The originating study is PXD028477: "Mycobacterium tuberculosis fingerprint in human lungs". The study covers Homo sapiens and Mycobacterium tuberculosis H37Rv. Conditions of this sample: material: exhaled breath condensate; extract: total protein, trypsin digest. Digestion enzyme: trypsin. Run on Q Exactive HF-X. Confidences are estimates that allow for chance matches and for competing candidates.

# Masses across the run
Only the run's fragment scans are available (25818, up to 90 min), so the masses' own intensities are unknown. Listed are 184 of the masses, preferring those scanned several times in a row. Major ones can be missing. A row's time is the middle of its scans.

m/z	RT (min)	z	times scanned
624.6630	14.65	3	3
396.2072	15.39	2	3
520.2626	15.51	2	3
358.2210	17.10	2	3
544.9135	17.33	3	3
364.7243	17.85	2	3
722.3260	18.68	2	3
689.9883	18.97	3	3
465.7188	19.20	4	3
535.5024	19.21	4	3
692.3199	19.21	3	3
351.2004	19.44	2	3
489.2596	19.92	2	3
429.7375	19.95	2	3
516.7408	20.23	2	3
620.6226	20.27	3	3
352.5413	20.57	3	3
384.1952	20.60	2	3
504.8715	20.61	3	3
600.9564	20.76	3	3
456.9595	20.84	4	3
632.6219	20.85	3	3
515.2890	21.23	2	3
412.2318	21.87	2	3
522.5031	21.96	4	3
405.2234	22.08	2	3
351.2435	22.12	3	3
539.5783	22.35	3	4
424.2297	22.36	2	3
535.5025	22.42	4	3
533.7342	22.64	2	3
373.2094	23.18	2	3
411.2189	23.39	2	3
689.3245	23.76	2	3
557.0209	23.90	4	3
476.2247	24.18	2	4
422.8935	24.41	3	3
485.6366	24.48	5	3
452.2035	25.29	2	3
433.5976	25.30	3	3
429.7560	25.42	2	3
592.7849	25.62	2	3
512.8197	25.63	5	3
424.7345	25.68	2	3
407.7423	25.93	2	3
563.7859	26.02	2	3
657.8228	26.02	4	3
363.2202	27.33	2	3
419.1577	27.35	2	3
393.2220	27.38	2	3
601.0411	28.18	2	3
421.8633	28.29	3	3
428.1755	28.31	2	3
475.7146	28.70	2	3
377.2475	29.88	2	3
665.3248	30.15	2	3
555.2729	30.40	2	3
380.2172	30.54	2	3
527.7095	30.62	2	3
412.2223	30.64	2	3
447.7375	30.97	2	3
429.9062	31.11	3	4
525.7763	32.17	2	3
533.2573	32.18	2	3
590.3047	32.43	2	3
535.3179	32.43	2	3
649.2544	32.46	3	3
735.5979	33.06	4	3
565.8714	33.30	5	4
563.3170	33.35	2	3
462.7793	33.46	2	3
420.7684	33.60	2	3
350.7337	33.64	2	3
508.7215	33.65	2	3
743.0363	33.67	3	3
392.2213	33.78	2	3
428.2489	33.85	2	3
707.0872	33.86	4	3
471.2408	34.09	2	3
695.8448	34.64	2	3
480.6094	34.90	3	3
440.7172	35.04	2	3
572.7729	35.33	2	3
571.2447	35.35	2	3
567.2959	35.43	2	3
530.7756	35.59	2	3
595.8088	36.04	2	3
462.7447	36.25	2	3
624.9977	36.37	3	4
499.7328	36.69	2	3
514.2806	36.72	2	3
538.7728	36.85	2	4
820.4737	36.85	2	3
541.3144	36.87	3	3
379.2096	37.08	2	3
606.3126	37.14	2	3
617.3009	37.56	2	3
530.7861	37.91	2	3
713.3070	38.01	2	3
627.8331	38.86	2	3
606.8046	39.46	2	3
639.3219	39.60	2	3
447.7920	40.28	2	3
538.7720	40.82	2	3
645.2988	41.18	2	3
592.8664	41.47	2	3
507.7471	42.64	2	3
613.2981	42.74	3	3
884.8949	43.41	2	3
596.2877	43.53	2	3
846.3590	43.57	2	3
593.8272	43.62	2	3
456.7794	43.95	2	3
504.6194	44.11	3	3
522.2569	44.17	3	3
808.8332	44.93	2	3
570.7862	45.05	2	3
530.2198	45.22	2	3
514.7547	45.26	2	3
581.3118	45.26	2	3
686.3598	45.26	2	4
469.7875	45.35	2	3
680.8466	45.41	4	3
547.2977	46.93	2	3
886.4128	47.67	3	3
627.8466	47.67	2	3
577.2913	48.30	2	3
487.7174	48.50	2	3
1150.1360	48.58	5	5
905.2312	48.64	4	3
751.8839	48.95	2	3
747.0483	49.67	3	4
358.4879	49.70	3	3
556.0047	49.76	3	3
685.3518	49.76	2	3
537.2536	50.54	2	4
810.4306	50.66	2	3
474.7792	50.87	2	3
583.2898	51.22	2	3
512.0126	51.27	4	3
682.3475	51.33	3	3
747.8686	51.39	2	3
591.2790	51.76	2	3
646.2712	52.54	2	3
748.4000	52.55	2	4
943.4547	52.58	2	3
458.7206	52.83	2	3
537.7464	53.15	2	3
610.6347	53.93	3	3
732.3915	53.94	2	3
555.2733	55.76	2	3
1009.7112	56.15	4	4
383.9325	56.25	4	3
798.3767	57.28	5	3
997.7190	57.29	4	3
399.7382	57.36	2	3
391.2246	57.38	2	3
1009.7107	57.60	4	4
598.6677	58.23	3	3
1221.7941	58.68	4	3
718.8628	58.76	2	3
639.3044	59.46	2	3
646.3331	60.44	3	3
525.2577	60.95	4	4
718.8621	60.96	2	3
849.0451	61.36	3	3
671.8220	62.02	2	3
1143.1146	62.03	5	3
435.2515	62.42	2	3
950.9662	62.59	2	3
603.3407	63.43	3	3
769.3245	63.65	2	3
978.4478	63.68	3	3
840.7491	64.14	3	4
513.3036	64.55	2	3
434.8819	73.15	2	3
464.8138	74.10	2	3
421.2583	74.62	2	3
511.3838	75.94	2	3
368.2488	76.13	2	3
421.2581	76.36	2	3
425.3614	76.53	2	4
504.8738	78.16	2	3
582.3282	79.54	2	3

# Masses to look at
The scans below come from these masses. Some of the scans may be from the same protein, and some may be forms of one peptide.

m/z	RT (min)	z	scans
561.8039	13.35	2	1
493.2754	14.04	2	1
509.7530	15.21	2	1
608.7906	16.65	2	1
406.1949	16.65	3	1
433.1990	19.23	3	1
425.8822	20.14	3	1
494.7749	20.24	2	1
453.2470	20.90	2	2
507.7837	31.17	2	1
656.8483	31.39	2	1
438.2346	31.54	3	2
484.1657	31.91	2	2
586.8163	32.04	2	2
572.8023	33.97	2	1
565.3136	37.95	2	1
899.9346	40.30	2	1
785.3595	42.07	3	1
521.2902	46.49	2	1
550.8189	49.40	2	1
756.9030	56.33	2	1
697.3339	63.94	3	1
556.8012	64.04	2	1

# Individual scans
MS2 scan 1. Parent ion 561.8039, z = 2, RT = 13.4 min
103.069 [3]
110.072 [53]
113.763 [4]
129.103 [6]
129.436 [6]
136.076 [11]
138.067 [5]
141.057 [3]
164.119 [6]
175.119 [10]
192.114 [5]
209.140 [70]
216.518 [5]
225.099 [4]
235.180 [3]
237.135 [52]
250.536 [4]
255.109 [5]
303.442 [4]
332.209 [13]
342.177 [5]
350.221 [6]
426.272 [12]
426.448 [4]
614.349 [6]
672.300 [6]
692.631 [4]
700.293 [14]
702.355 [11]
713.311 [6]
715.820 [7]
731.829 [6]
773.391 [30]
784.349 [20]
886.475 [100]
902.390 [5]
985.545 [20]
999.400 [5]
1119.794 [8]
Ranking:
#1 HVIAGQASPSR (99%)
Identified fragments: 110.072 [imm H], 175.119 [y1], 209.140 [a2], 237.135 [b2], 332.209 [b3-H2O], 342.177 [y3-NH3], 350.221 [b3], 702.355 [y7], 773.391 [y8], 886.475 [y9], 985.545 [y10]

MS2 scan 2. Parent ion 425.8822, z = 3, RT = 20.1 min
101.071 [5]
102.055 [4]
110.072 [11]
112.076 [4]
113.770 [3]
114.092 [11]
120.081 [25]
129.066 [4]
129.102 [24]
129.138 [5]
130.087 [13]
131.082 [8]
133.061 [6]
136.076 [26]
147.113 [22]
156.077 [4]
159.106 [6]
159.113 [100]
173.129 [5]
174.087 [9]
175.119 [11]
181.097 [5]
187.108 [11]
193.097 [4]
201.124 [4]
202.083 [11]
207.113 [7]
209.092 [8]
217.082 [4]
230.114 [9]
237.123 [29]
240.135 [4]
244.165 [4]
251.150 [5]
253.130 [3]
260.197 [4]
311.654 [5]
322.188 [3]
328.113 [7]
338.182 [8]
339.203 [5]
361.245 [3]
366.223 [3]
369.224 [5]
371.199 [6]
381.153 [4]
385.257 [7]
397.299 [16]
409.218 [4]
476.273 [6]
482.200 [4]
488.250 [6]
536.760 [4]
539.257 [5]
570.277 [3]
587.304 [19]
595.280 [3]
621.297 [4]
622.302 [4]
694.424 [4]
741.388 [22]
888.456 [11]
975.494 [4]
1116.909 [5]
Ranking:
#1 SVNSFGAHDTLK (99%)
Identified fragments: 101.071 [int(GA-CO)], 110.072 [imm H], 120.081 [imm F], 129.066 [int(GA)], 129.102 [y1-H2O], 130.087 [y1-NH3], 147.113 [y1], 159.113 [a2], 174.087 [int(NS-CO)], 187.108 [b2], 202.083 [int(NS)], 217.082 [int(DT)], 260.197 [y2], 361.245 [y3], 371.199 [y7^2], 381.153 [int(GAHD)], 476.273 [y4], 488.250 [y9^2], 536.760 [y10-NH3^2], 741.388 [y7], 888.456 [y8], 975.494 [y9]

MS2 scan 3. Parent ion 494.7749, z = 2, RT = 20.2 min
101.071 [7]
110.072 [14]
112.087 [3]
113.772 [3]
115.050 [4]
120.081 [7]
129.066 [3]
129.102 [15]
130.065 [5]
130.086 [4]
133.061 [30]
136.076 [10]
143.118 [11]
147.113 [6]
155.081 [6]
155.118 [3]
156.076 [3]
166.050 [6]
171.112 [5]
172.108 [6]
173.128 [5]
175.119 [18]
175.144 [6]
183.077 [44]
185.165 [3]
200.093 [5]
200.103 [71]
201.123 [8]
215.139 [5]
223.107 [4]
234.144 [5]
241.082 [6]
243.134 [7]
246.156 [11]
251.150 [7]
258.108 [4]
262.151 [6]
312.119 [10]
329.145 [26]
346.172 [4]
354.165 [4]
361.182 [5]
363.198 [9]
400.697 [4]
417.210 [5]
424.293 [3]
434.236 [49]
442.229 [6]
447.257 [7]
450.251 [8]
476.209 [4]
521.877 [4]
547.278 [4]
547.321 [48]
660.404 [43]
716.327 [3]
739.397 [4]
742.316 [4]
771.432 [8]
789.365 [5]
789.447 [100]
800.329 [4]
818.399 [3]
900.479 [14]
Ranking:
#1 AQELIATSR (99%)
Identified fragments: 101.071 [imm Q], 112.087 [imm R-NH3], 172.108 [a2], 175.119 [y1], 183.077 [b2-NH3], 200.103 [b2], 215.139 [int(EL-CO)], 243.134 [int(EL)], 258.108 [int(QE)], 262.151 [y2], 312.119 [b3-NH3], 329.145 [b3], 346.172 [y3-NH3], 363.198 [y3], 417.210 [y4-NH3], 434.236 [y4], 442.229 [b4], 450.251 [y8-H2O^2], 547.321 [y5], 660.404 [y6], 771.432 [y7-H2O], 789.447 [y7], 900.479 [y8-NH3]

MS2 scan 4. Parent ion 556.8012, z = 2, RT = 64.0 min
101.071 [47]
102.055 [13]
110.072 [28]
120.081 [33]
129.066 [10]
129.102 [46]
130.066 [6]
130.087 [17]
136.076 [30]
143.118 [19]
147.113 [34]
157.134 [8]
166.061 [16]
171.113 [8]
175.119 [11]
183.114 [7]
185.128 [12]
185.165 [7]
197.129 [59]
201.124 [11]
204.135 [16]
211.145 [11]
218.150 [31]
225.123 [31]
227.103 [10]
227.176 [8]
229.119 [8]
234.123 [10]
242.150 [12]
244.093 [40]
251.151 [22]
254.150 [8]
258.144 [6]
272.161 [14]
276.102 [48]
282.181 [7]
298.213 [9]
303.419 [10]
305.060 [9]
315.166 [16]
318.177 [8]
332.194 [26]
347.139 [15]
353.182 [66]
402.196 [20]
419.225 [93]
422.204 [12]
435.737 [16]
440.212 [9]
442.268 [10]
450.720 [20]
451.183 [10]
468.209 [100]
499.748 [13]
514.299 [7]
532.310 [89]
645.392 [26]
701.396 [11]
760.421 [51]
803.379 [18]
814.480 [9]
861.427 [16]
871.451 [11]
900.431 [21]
Ranking:
#1 [-17.0265]-QLQDLLSNAK (99%)
Identified fragments: 101.071 [imm Q], 129.102 [y1-H2O], 130.087 [y1-NH3], 147.113 [y1], 197.129 [a2], 201.124 [y2-NH3], 218.150 [y2], 225.123 [b2], 227.176 [int(LL)], 229.119 [int(DL)], 242.150 [int(LQ)], 244.093 [int(QD)], 258.144 [y5-NH3^2], 315.166 [y3-NH3], 332.194 [y3], 353.182 [b3], 402.196 [y4-NH3], 419.225 [y4], 435.737 [y8-H2O^2], 440.212 [a4], 451.183 [b4-NH3], 468.209 [b4], 514.299 [y5-H2O], 532.310 [y5], 645.392 [y6], 760.421 [y7], 871.451 [y8-NH3]

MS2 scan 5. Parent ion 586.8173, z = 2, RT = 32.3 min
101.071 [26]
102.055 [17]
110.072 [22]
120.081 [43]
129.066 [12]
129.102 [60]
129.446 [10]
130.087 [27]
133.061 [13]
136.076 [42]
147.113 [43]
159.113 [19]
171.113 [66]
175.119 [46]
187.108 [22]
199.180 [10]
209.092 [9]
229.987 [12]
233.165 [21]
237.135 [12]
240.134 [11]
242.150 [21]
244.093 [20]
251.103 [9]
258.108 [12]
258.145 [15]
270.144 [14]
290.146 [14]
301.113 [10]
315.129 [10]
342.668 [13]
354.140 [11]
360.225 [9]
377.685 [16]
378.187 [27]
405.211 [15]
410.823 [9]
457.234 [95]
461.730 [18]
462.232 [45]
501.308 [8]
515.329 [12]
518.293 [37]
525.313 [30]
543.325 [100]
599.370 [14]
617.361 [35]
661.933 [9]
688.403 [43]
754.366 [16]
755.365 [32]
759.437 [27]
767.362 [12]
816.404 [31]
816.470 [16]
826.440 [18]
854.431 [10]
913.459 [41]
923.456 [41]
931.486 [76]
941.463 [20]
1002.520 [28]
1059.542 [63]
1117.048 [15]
Ranking:
#1 IGADGAAVLTER (99%)
Identified fragments: 102.055 [imm E], 171.113 [b2], 175.119 [y1], 242.150 [b3], 244.093 [int(GAD)], 301.113 [int(GADG)], 315.129 [int(ADGA)], 405.211 [y3], 518.293 [y4], 617.361 [y5], 688.403 [y6], 759.437 [y7], 931.486 [y9], 1002.520 [y10], 1059.542 [y11]

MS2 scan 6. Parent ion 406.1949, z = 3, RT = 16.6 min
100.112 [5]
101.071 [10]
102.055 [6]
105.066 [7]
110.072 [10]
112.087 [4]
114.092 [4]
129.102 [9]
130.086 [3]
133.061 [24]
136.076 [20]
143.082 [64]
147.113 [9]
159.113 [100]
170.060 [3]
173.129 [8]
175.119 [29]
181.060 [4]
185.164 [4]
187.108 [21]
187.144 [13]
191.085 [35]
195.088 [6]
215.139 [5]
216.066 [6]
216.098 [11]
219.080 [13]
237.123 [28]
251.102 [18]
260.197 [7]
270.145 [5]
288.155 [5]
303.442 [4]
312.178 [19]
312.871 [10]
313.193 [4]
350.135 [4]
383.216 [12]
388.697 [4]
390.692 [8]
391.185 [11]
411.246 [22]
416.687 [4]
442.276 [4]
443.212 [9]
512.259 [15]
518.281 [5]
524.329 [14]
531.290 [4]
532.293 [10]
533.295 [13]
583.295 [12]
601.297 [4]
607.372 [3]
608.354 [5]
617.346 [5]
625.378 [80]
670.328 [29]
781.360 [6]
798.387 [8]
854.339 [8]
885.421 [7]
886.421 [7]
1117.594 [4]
Ranking:
#1 SMLSQSAEAHR (99%)
Identified fragments: 101.071 [imm Q], 102.055 [imm E], 110.072 [imm H], 112.087 [imm R-NH3], 175.119 [y1], 191.085 [a2], 219.080 [b2], 312.178 [y2], 383.216 [y3], 390.692 [y7-H2O^2], 391.185 [y7-NH3^2], 443.212 [y8^2], 512.259 [y4], 583.295 [y5], 670.328 [y6], 781.360 [y7-NH3], 798.387 [y7], 885.421 [y8], 886.421 [y8 iso1]
Likely co-fragmented peptide: SVTLVHR (2+, m/z 406.24): 187.108 [b2], 288.155 [b3], 411.246 [y3], 524.329 [y4], 625.378 [y5]

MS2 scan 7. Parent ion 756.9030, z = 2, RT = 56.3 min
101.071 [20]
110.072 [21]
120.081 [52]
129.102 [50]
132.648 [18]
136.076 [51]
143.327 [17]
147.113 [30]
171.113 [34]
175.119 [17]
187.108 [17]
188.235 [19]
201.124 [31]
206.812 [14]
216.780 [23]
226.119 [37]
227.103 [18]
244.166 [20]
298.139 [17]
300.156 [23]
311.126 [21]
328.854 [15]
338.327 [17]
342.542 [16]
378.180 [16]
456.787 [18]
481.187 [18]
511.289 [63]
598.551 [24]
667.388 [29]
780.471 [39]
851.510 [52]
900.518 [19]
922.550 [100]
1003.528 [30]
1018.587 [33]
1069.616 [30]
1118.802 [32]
Ranking: none found

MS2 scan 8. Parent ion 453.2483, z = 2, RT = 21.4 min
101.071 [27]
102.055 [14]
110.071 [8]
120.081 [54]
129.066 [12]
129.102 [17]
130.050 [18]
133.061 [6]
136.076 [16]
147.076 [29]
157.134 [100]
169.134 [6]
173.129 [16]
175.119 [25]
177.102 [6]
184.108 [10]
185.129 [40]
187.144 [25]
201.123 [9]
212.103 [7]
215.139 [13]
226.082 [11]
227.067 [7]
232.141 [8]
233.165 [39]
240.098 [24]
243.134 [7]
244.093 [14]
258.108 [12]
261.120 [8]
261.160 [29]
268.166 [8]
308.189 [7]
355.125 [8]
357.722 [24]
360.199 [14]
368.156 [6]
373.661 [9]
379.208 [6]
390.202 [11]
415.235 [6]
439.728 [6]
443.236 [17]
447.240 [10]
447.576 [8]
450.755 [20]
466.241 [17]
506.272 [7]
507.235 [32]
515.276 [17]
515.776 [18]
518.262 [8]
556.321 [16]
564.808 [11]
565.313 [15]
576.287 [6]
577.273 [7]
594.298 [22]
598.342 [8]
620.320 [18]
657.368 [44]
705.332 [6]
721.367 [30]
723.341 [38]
Ranking:
#1 ALTLM[+15.9949]ANR (99%)
Identified fragments: 157.134 [a2], 175.119 [y1], 185.129 [b2], 268.166 [b3-H2O], 360.199 [y3], 443.236 [y4-CH4SO], 507.235 [y4], 556.321 [y5-CH4SO], 620.320 [y5], 657.368 [y6-CH4SO], 721.367 [y6]
Likely co-fragmented peptide: ALEQSFGR (2+, m/z 454.23): 232.141 [y2], 379.208 [y3], 466.241 [y4], 594.298 [y5], 723.341 [y6]

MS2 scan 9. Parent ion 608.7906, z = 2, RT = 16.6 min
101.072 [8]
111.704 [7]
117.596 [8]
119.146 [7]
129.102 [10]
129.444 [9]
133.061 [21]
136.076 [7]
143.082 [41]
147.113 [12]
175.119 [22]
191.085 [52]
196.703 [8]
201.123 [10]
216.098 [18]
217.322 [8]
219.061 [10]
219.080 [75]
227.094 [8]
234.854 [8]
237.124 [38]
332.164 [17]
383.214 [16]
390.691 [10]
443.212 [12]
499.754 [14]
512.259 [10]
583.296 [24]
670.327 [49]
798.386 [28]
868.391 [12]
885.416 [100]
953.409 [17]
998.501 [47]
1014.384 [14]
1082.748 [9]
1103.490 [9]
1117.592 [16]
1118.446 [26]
The same neutral mass as scan 6, in a different charge state and at about the same time. The peaks in common include scan 6's y1, y3, y4, y5, y6, y7, y8 and y8^2.
Ranking:
#1 SMLSQSAEAHR (99%)
Identified fragments: 101.072 [imm Q], 175.119 [y1], 191.085 [a2], 201.123 [int(LS)], 216.098 [int(SQ)], 219.080 [b2], 332.164 [b3], 383.214 [y3], 390.691 [y7-H2O^2], 443.212 [y8^2], 499.754 [y9^2], 512.259 [y4], 583.296 [y5], 670.327 [y6], 798.386 [y7], 868.391 [y8-NH3], 885.416 [y8], 998.501 [y9]

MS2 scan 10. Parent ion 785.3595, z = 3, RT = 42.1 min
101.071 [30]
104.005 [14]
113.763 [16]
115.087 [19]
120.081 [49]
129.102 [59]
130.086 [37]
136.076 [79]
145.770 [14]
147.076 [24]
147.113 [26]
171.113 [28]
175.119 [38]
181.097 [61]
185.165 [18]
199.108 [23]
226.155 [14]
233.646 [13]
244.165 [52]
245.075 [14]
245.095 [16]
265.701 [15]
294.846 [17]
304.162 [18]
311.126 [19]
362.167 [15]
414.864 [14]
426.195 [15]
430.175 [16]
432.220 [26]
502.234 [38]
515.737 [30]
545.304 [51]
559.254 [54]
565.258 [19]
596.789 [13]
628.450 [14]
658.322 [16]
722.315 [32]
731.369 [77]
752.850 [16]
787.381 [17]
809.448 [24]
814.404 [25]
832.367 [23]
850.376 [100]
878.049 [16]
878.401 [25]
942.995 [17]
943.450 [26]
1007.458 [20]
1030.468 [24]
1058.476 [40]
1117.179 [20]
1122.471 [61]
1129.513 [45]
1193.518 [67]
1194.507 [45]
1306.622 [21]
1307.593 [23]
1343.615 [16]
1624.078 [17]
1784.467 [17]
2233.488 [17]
Ranking:
#1 M[+15.9949]PSAVGYQPTLADEM[+15.9949]GELQER (99%)
Identified fragments: 101.071 [imm Q], 136.076 [imm Y], 171.113 [int(AV)], 175.119 [y1], 181.097 [b2-CH4SO], 199.108 [int(PT)], 245.075 [int(DE)], 245.095 [b2], 304.162 [y2], 432.220 [y3], 502.234 [b5], 545.304 [y4], 559.254 [b6], 658.322 [b7-CH4SO], 722.315 [b7], 731.369 [y6], 752.850 [y13^2], 814.404 [y7-CH4SO], 832.367 [b8-H2O], 850.376 [b8], 878.401 [y7], 943.450 [y8-CH4SO], 1030.468 [b10-H2O], 1058.476 [y9-CH4SO], 1122.471 [y9], 1129.513 [y10-CH4SO], 1193.518 [y10]

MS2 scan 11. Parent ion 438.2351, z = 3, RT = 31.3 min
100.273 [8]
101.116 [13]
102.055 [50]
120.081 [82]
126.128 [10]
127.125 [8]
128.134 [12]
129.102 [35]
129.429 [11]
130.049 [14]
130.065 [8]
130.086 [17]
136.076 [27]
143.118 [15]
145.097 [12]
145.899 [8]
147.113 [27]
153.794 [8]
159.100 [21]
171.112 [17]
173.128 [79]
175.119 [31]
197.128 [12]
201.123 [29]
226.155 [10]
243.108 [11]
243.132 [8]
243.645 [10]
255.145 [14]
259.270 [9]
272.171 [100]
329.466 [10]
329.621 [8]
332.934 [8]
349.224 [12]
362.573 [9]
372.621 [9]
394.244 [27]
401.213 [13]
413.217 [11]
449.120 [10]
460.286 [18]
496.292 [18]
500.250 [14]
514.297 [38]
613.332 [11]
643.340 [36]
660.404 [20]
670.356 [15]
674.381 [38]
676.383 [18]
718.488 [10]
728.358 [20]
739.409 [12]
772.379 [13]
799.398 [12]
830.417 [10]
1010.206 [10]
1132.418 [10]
Ranking:
#1 KPPAFEELEPR (99%)
Identified fragments: 102.055 [imm E], 120.081 [imm F], 175.119 [y1], 226.155 [b2], 255.145 [y2-NH3], 272.171 [y2], 394.244 [b4], 401.213 [y3], 413.217 [int(PPAF)], 496.292 [y4-H2O], 514.297 [y4], 643.340 [y5], 670.356 [b6], 772.379 [y6], 799.398 [b7]

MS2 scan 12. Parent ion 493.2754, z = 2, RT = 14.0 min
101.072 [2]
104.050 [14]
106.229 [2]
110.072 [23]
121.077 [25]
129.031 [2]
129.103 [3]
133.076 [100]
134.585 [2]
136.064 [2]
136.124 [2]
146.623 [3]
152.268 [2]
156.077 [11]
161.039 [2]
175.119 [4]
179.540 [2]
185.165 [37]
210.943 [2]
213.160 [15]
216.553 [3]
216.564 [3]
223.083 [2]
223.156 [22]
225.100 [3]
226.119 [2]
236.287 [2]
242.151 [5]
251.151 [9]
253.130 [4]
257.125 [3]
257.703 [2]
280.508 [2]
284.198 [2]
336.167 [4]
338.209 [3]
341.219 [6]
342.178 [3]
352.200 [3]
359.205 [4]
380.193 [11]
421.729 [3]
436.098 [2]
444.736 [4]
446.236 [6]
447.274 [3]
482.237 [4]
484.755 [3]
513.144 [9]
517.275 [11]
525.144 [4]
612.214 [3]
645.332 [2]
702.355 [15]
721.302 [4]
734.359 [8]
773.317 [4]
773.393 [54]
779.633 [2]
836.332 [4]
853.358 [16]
Compared with scan 1, this peptide measures about 137.06 Da lighter. Recurring here: scan 1's y1, y7 and y8. Shifted by that mass: scan 1's b3 to 213.160 (b2 here).
Ranking:
#1 VIAGQASPSR (99%)
Identified fragments: 101.072 [imm Q], 175.119 [y1], 185.165 [a2], 213.160 [b2], 242.151 [int(IAG)], 257.125 [int(AGQ)], 284.198 [b3], 341.219 [b4], 342.178 [y3-NH3], 359.205 [y3], 446.236 [y4], 517.275 [y5], 645.332 [y6], 702.355 [y7], 773.393 [y8]

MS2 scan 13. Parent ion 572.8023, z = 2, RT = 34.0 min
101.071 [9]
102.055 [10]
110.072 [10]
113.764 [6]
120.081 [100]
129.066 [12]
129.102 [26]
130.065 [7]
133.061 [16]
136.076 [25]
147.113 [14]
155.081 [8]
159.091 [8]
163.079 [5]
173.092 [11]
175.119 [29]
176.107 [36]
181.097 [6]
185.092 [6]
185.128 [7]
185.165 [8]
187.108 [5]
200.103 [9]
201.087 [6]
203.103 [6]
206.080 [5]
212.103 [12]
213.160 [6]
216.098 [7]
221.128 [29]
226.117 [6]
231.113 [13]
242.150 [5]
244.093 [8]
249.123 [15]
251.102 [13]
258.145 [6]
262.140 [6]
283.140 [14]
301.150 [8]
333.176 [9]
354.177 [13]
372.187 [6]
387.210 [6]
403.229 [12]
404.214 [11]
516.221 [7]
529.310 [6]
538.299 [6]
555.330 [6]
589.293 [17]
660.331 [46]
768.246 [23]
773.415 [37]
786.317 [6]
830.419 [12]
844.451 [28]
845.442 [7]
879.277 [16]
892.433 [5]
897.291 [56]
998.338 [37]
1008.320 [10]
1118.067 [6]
Ranking:
#1 AGATALAADLDR (99%)
Identified fragments: 101.071 [a2], 129.066 [b2], 175.119 [y1], 200.103 [b3], 283.140 [b4-H2O], 301.150 [b4], 354.177 [b5-H2O], 372.187 [b5], 387.210 [y7^2], 403.229 [y3], 538.299 [b7-H2O], 589.293 [y5], 660.331 [y6], 773.415 [y7], 844.451 [y8]

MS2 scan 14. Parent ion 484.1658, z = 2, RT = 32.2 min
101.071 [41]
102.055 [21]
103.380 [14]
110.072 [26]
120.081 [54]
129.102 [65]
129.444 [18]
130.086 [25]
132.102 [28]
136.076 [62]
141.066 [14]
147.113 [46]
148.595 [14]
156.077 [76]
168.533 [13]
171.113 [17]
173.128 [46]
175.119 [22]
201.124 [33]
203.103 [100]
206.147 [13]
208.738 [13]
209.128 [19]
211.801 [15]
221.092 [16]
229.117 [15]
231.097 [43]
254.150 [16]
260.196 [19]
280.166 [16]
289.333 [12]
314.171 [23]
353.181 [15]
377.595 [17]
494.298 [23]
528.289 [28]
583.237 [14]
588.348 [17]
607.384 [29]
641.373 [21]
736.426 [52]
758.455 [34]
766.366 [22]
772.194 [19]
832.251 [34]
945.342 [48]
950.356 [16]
Ranking: unassigned

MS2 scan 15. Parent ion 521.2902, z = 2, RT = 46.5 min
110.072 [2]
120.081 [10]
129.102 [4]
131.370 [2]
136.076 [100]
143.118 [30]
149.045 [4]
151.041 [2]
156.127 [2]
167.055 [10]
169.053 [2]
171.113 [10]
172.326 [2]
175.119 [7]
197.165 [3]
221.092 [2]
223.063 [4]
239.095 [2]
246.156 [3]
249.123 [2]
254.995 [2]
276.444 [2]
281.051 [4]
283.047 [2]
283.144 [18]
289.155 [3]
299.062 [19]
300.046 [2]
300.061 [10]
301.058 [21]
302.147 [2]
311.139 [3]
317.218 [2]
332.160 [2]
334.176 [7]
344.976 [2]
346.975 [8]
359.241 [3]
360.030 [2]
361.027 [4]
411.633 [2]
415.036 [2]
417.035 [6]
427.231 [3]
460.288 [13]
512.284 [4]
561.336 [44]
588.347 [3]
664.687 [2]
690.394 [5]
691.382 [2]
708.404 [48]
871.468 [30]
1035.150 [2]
Ranking:
#1 GLYFTTIAR (99%)
Identified fragments: 120.081 [imm F], 136.076 [imm Y], 143.118 [a2], 171.113 [b2], 175.119 [y1], 246.156 [y2], 249.123 [int(FT)], 283.144 [int(YF-CO)], 311.139 [int(YF)], 334.176 [b3], 359.241 [y3], 427.231 [y7-H2O^2], 460.288 [y4], 512.284 [p-H2O^2], 561.336 [y5], 690.394 [y6-H2O], 691.382 [y6-NH3], 708.404 [y6], 871.468 [y7]

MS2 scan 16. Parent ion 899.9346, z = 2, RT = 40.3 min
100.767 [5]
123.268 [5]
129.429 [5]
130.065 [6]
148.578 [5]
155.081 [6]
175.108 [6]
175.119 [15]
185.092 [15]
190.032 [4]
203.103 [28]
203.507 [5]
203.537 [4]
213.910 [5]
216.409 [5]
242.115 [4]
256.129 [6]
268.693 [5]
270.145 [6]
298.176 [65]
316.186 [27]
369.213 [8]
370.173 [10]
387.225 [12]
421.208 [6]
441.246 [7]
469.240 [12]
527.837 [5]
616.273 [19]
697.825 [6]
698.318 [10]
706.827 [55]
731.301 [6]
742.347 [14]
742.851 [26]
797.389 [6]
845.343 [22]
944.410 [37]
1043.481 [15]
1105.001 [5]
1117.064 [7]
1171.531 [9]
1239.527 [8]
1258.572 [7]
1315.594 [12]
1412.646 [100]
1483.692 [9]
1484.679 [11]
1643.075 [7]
Ranking:
#1 TTIAPGSQVVNDYYDR (99%)
Identified fragments: 155.081 [int(PG)], 175.108 [a2], 175.119 [y1], 185.092 [b2-H2O], 203.103 [b2], 242.115 [int(PGS)], 298.176 [b3-H2O], 316.186 [b3], 369.213 [b4-H2O], 370.173 [int(PGSQ)], 387.225 [b4], 441.246 [int(QVVN)], 469.240 [int(PGSQV)], 616.273 [y4], 697.825 [y12-H2O^2], 698.318 [y12-NH3^2], 706.827 [y12^2], 731.301 [y5], 742.347 [y13^2], 845.343 [y6], 944.410 [y7], 1043.481 [y8], 1171.531 [y9], 1258.572 [y10], 1315.594 [y11], 1412.646 [y12], 1483.692 [y13]

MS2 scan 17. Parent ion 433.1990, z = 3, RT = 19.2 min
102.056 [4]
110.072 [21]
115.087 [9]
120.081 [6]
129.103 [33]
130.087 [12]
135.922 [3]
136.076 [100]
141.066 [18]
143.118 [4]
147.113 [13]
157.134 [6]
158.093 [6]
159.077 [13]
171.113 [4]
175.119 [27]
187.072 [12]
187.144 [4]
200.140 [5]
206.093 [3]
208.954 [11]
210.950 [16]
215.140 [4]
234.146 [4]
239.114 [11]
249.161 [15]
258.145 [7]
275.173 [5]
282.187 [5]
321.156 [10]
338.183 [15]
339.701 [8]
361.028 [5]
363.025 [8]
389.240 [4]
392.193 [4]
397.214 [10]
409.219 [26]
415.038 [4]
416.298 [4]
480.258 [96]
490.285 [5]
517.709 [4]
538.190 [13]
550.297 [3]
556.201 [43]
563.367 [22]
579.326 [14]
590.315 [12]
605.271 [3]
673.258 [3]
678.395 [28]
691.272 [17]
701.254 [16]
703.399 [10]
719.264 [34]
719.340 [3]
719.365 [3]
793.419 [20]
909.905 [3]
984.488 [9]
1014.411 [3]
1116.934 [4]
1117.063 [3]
Ranking:
#1 HTDSDYVAAYR (99%)
Identified fragments: 110.072 [imm H], 136.076 [imm Y], 143.118 [int(VA-CO)], 158.093 [y1-NH3], 171.113 [int(VA)], 175.119 [y1], 239.114 [b2], 321.156 [y2-NH3], 338.183 [y2], 392.193 [y3-NH3], 409.219 [y3], 480.258 [y4], 538.190 [b5-H2O], 556.201 [b5], 579.326 [y5], 691.272 [a6], 701.254 [b6-H2O], 719.264 [b6]

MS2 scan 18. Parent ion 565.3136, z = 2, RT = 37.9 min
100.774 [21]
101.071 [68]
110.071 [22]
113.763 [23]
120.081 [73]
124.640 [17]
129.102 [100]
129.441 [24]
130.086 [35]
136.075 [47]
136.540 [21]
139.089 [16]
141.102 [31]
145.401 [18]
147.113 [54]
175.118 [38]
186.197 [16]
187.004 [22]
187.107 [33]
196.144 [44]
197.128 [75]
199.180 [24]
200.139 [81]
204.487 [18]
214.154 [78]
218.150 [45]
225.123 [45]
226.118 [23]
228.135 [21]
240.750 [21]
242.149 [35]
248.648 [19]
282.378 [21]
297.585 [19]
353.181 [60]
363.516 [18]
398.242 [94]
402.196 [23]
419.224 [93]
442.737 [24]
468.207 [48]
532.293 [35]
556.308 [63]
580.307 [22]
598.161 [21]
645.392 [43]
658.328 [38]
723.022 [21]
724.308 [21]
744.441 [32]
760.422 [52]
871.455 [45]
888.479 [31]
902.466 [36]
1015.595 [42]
Against scan 4, the neutral mass is about 17.02 Da heavier. The peaks in common include that scan's y1, y2, y4, y6 and y7. Moved by the same mass: that scan's b2 to 242.149.
Ranking:
#1 QLQDLLSNAK (99%)
Identified fragments: 101.071 [a1], 129.102 [y1-H2O], 130.086 [y1-NH3], 147.113 [y1], 200.139 [y2-H2O], 214.154 [a2], 218.150 [y2], 225.123 [b2-NH3], 242.149 [b2], 353.181 [b3-NH3], 402.196 [y4-NH3], 419.224 [y4], 468.207 [b4-NH3], 556.308 [p-H2O^2], 580.307 [b5-H2O], 645.392 [y6], 760.422 [y7], 871.455 [y8-NH3], 888.479 [y8]

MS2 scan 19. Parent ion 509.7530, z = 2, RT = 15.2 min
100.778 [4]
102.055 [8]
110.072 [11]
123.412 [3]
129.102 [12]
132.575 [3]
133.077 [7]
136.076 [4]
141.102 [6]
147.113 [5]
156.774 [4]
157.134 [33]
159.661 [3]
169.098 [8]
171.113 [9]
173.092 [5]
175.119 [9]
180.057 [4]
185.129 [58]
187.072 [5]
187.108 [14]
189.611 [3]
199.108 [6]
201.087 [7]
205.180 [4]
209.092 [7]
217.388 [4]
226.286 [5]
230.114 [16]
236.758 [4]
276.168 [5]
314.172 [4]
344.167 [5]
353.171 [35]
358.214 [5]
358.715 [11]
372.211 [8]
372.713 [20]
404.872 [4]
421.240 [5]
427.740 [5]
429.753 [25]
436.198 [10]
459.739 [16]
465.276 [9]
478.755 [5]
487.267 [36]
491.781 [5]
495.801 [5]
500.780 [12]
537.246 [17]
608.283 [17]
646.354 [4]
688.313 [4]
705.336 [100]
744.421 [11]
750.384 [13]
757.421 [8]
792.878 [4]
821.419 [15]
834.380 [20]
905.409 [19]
Ranking:
#1 IAEPATC[+57.0215]TR (99%)
Identified fragments: 102.055 [imm E], 141.102 [int(PA-CO)], 157.134 [a2], 169.098 [int(PA)], 173.092 [int(AT)], 175.119 [y1], 185.129 [b2], 201.087 [int(AE)], 276.168 [y2], 314.172 [b3], 344.167 [y6-H2O^2], 353.171 [y6^2], 436.198 [y3], 537.246 [y4], 608.283 [y5], 688.313 [y6-NH3], 705.336 [y6], 834.380 [y7], 905.409 [y8]

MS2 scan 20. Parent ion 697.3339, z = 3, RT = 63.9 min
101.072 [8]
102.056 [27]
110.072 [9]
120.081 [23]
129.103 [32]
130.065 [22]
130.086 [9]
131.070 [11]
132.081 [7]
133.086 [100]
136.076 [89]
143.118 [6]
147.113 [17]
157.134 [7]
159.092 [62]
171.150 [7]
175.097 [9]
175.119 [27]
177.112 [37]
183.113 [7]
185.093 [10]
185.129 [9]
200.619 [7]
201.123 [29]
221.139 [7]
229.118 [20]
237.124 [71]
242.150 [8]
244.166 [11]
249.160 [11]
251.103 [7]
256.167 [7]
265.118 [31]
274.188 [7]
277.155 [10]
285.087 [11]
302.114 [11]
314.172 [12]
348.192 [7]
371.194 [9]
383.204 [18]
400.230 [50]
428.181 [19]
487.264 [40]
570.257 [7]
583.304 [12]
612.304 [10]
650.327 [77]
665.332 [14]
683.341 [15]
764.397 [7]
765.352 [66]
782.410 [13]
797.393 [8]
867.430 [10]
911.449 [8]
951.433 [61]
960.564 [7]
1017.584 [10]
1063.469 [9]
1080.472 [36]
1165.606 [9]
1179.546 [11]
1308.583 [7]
Ranking:
#1 TYYIAAVEVEWDYSPQR (99%)
Identified fragments: 101.072 [imm Q], 102.056 [imm E], 136.076 [imm Y], 157.134 [int(IA-CO)], 159.092 [imm W], 175.119 [y1], 185.093 [int(SP)], 185.129 [int(IA)], 200.619 [y3^2], 201.123 [int(VE-CO)], 229.118 [int(VE)], 237.124 [a2], 242.150 [int(AAV)], 249.160 [int(YI-CO)], 251.103 [int(YS)], 256.167 [int(IAA)], 265.118 [b2], 277.155 [int(YI)], 302.114 [int(WD)], 348.192 [int(YIA)], 371.194 [int(AAVE)], 383.204 [y3-NH3], 400.230 [y3], 428.181 [b3], 487.264 [y4], 612.304 [b5], 650.327 [y5], 665.332 [b6-H2O], 683.341 [b6], 764.397 [b7-H2O], 765.352 [y6], 782.410 [b7], 911.449 [b8], 951.433 [y7], 1080.472 [y8], 1179.546 [y9], 1308.583 [y10]

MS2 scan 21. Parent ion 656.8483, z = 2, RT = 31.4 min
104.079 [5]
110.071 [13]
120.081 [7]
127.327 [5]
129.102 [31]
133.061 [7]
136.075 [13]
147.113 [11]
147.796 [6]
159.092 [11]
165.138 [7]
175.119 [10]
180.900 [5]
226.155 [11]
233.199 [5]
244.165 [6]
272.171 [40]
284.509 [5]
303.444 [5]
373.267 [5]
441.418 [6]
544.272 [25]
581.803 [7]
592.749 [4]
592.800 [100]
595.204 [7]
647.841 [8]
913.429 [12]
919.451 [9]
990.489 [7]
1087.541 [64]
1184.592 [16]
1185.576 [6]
The same neutral mass as scan 11, in a different charge state and at about the same time. Recurring here: scan 11's b2, y1 and y2.
Ranking:
#1 KPPAFEELEPR (99%)
Identified fragments: 120.081 [imm F], 175.119 [y1], 226.155 [b2], 272.171 [y2], 544.272 [y9^2], 592.800 [y10^2], 647.841 [p-H2O^2], 919.451 [y7], 990.489 [y8], 1087.541 [y9], 1184.592 [y10]

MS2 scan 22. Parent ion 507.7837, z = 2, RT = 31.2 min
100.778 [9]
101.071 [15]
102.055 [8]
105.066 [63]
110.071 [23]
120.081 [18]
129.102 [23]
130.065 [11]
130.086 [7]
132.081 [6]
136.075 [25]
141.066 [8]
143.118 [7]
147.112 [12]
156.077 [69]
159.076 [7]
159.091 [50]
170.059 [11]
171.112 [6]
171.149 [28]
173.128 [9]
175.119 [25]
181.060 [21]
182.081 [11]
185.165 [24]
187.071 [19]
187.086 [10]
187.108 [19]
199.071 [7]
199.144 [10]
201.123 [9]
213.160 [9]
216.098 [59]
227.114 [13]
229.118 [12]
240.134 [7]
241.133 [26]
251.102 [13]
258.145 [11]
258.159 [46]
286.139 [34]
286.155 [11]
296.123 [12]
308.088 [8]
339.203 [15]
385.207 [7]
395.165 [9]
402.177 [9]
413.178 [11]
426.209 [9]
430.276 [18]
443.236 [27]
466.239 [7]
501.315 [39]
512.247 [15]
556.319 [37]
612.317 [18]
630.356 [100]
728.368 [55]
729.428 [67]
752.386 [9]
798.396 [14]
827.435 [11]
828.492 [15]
Ranking:
#1 ADVVEAAIAR (99%)
Identified fragments: 102.055 [imm E], 159.076 [a2], 175.119 [y1], 187.071 [b2], 258.145 [a3], 286.139 [b3], 385.207 [b4], 430.276 [y4], 501.315 [y5], 630.356 [y6], 729.428 [y7], 828.492 [y8]

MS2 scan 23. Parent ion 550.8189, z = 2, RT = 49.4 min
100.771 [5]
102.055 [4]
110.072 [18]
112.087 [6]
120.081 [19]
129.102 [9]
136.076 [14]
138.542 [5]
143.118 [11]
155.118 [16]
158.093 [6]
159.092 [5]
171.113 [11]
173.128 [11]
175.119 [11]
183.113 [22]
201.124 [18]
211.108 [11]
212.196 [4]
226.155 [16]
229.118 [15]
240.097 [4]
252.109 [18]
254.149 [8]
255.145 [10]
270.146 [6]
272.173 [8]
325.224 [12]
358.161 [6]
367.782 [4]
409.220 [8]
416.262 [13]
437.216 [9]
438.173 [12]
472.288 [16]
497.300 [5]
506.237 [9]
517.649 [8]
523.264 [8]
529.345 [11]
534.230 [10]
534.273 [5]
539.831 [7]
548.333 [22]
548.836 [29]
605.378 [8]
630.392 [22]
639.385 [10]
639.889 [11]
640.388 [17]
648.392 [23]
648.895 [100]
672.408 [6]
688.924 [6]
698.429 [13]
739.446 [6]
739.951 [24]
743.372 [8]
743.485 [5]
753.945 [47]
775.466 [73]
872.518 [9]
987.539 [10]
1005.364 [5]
Ranking:
#1 LDELTLGLAR (99%)
Identified fragments: 102.055 [imm E], 112.087 [imm R-NH3], 158.093 [y1-NH3], 175.119 [y1], 201.124 [a2], 211.108 [b2-H2O], 229.118 [b2], 358.161 [b3], 416.262 [y4], 529.345 [y5], 630.392 [y6], 872.518 [y8], 987.539 [y9]

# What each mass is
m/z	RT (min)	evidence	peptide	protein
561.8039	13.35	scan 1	HVIAGQASPSR	mpt83
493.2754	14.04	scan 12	VIAGQASPSR	mpt83
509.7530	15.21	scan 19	IAEPATC[+57.0215]TR	eccE3
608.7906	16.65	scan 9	SMLSQSAEAHR	atpG
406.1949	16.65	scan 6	SMLSQSAEAHR	atpG
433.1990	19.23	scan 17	HTDSDYVAAYR	eccE3
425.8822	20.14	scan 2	SVNSFGAHDTLK	acn
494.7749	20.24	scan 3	AQELIATSR	atpG
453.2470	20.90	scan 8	ALTLM[+15.9949]ANR	atpG
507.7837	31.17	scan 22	ADVVEAAIAR	amiC
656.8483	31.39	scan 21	KPPAFEELEPR	atpD
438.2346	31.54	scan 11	KPPAFEELEPR	atpD
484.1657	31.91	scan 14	unknown	-
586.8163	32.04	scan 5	IGADGAAVLTER	ephG
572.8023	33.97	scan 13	AGATALAADLDR	proS
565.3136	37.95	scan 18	QLQDLLSNAK	greA
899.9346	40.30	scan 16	TTIAPGSQVVNDYYDR	acn
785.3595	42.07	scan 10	M[+15.9949]PSAVGYQPTLADEM[+15.9949]GELQER	atpD
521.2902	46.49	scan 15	GLYFTTIAR	eccE3
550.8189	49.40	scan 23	LDELTLGLAR	amiC
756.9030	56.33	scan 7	unknown	-
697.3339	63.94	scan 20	TYYIAAVEVEWDYSPQR	CP
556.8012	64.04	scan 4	[-17.0265]-QLQDLLSNAK	greA

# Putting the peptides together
- Scans 1 and 12: 2 peptides of Cell surface glycolipoprotein MPT83 (mpt83, P9WNF3, Mycobacterium tuberculosis). These scans cover residues 157-167 of its 220 residues.
- Scans 2 and 16: 2 peptides of Aconitate hydratase A (acn, O53166, Mycobacterium tuberculosis). These scans cover residues 5-16 and 511-526 of its 943 residues.
- Scans 3, 6, 8 and 9: 3 peptides of ATP synthase gamma chain (atpG, P9WPU9, Mycobacterium tuberculosis). These scans cover residues 24-32, 191-201 and 274-281 of its 305 residues.
- Scans 10, 11 and 21: 2 peptides of ATP synthase subunit beta (atpD, P9WPU5, Mycobacterium tuberculosis). These scans cover residues 134-144 and 284-304 of its 486 residues.
- Scans 15, 17 and 19: 3 peptides of ESX-3 secretion system protein EccE3 (eccE3, P9WJE4, Mycobacterium tuberculosis). These scans cover residues 54-62, 74-82 and 203-213 of its 331 residues.
- Scans 22 and 23: 2 peptides of Putative amidase AmiC (amiC, P9WQ95, Mycobacterium tuberculosis). These scans cover residues 32-41 and 336-345 of its 473 residues.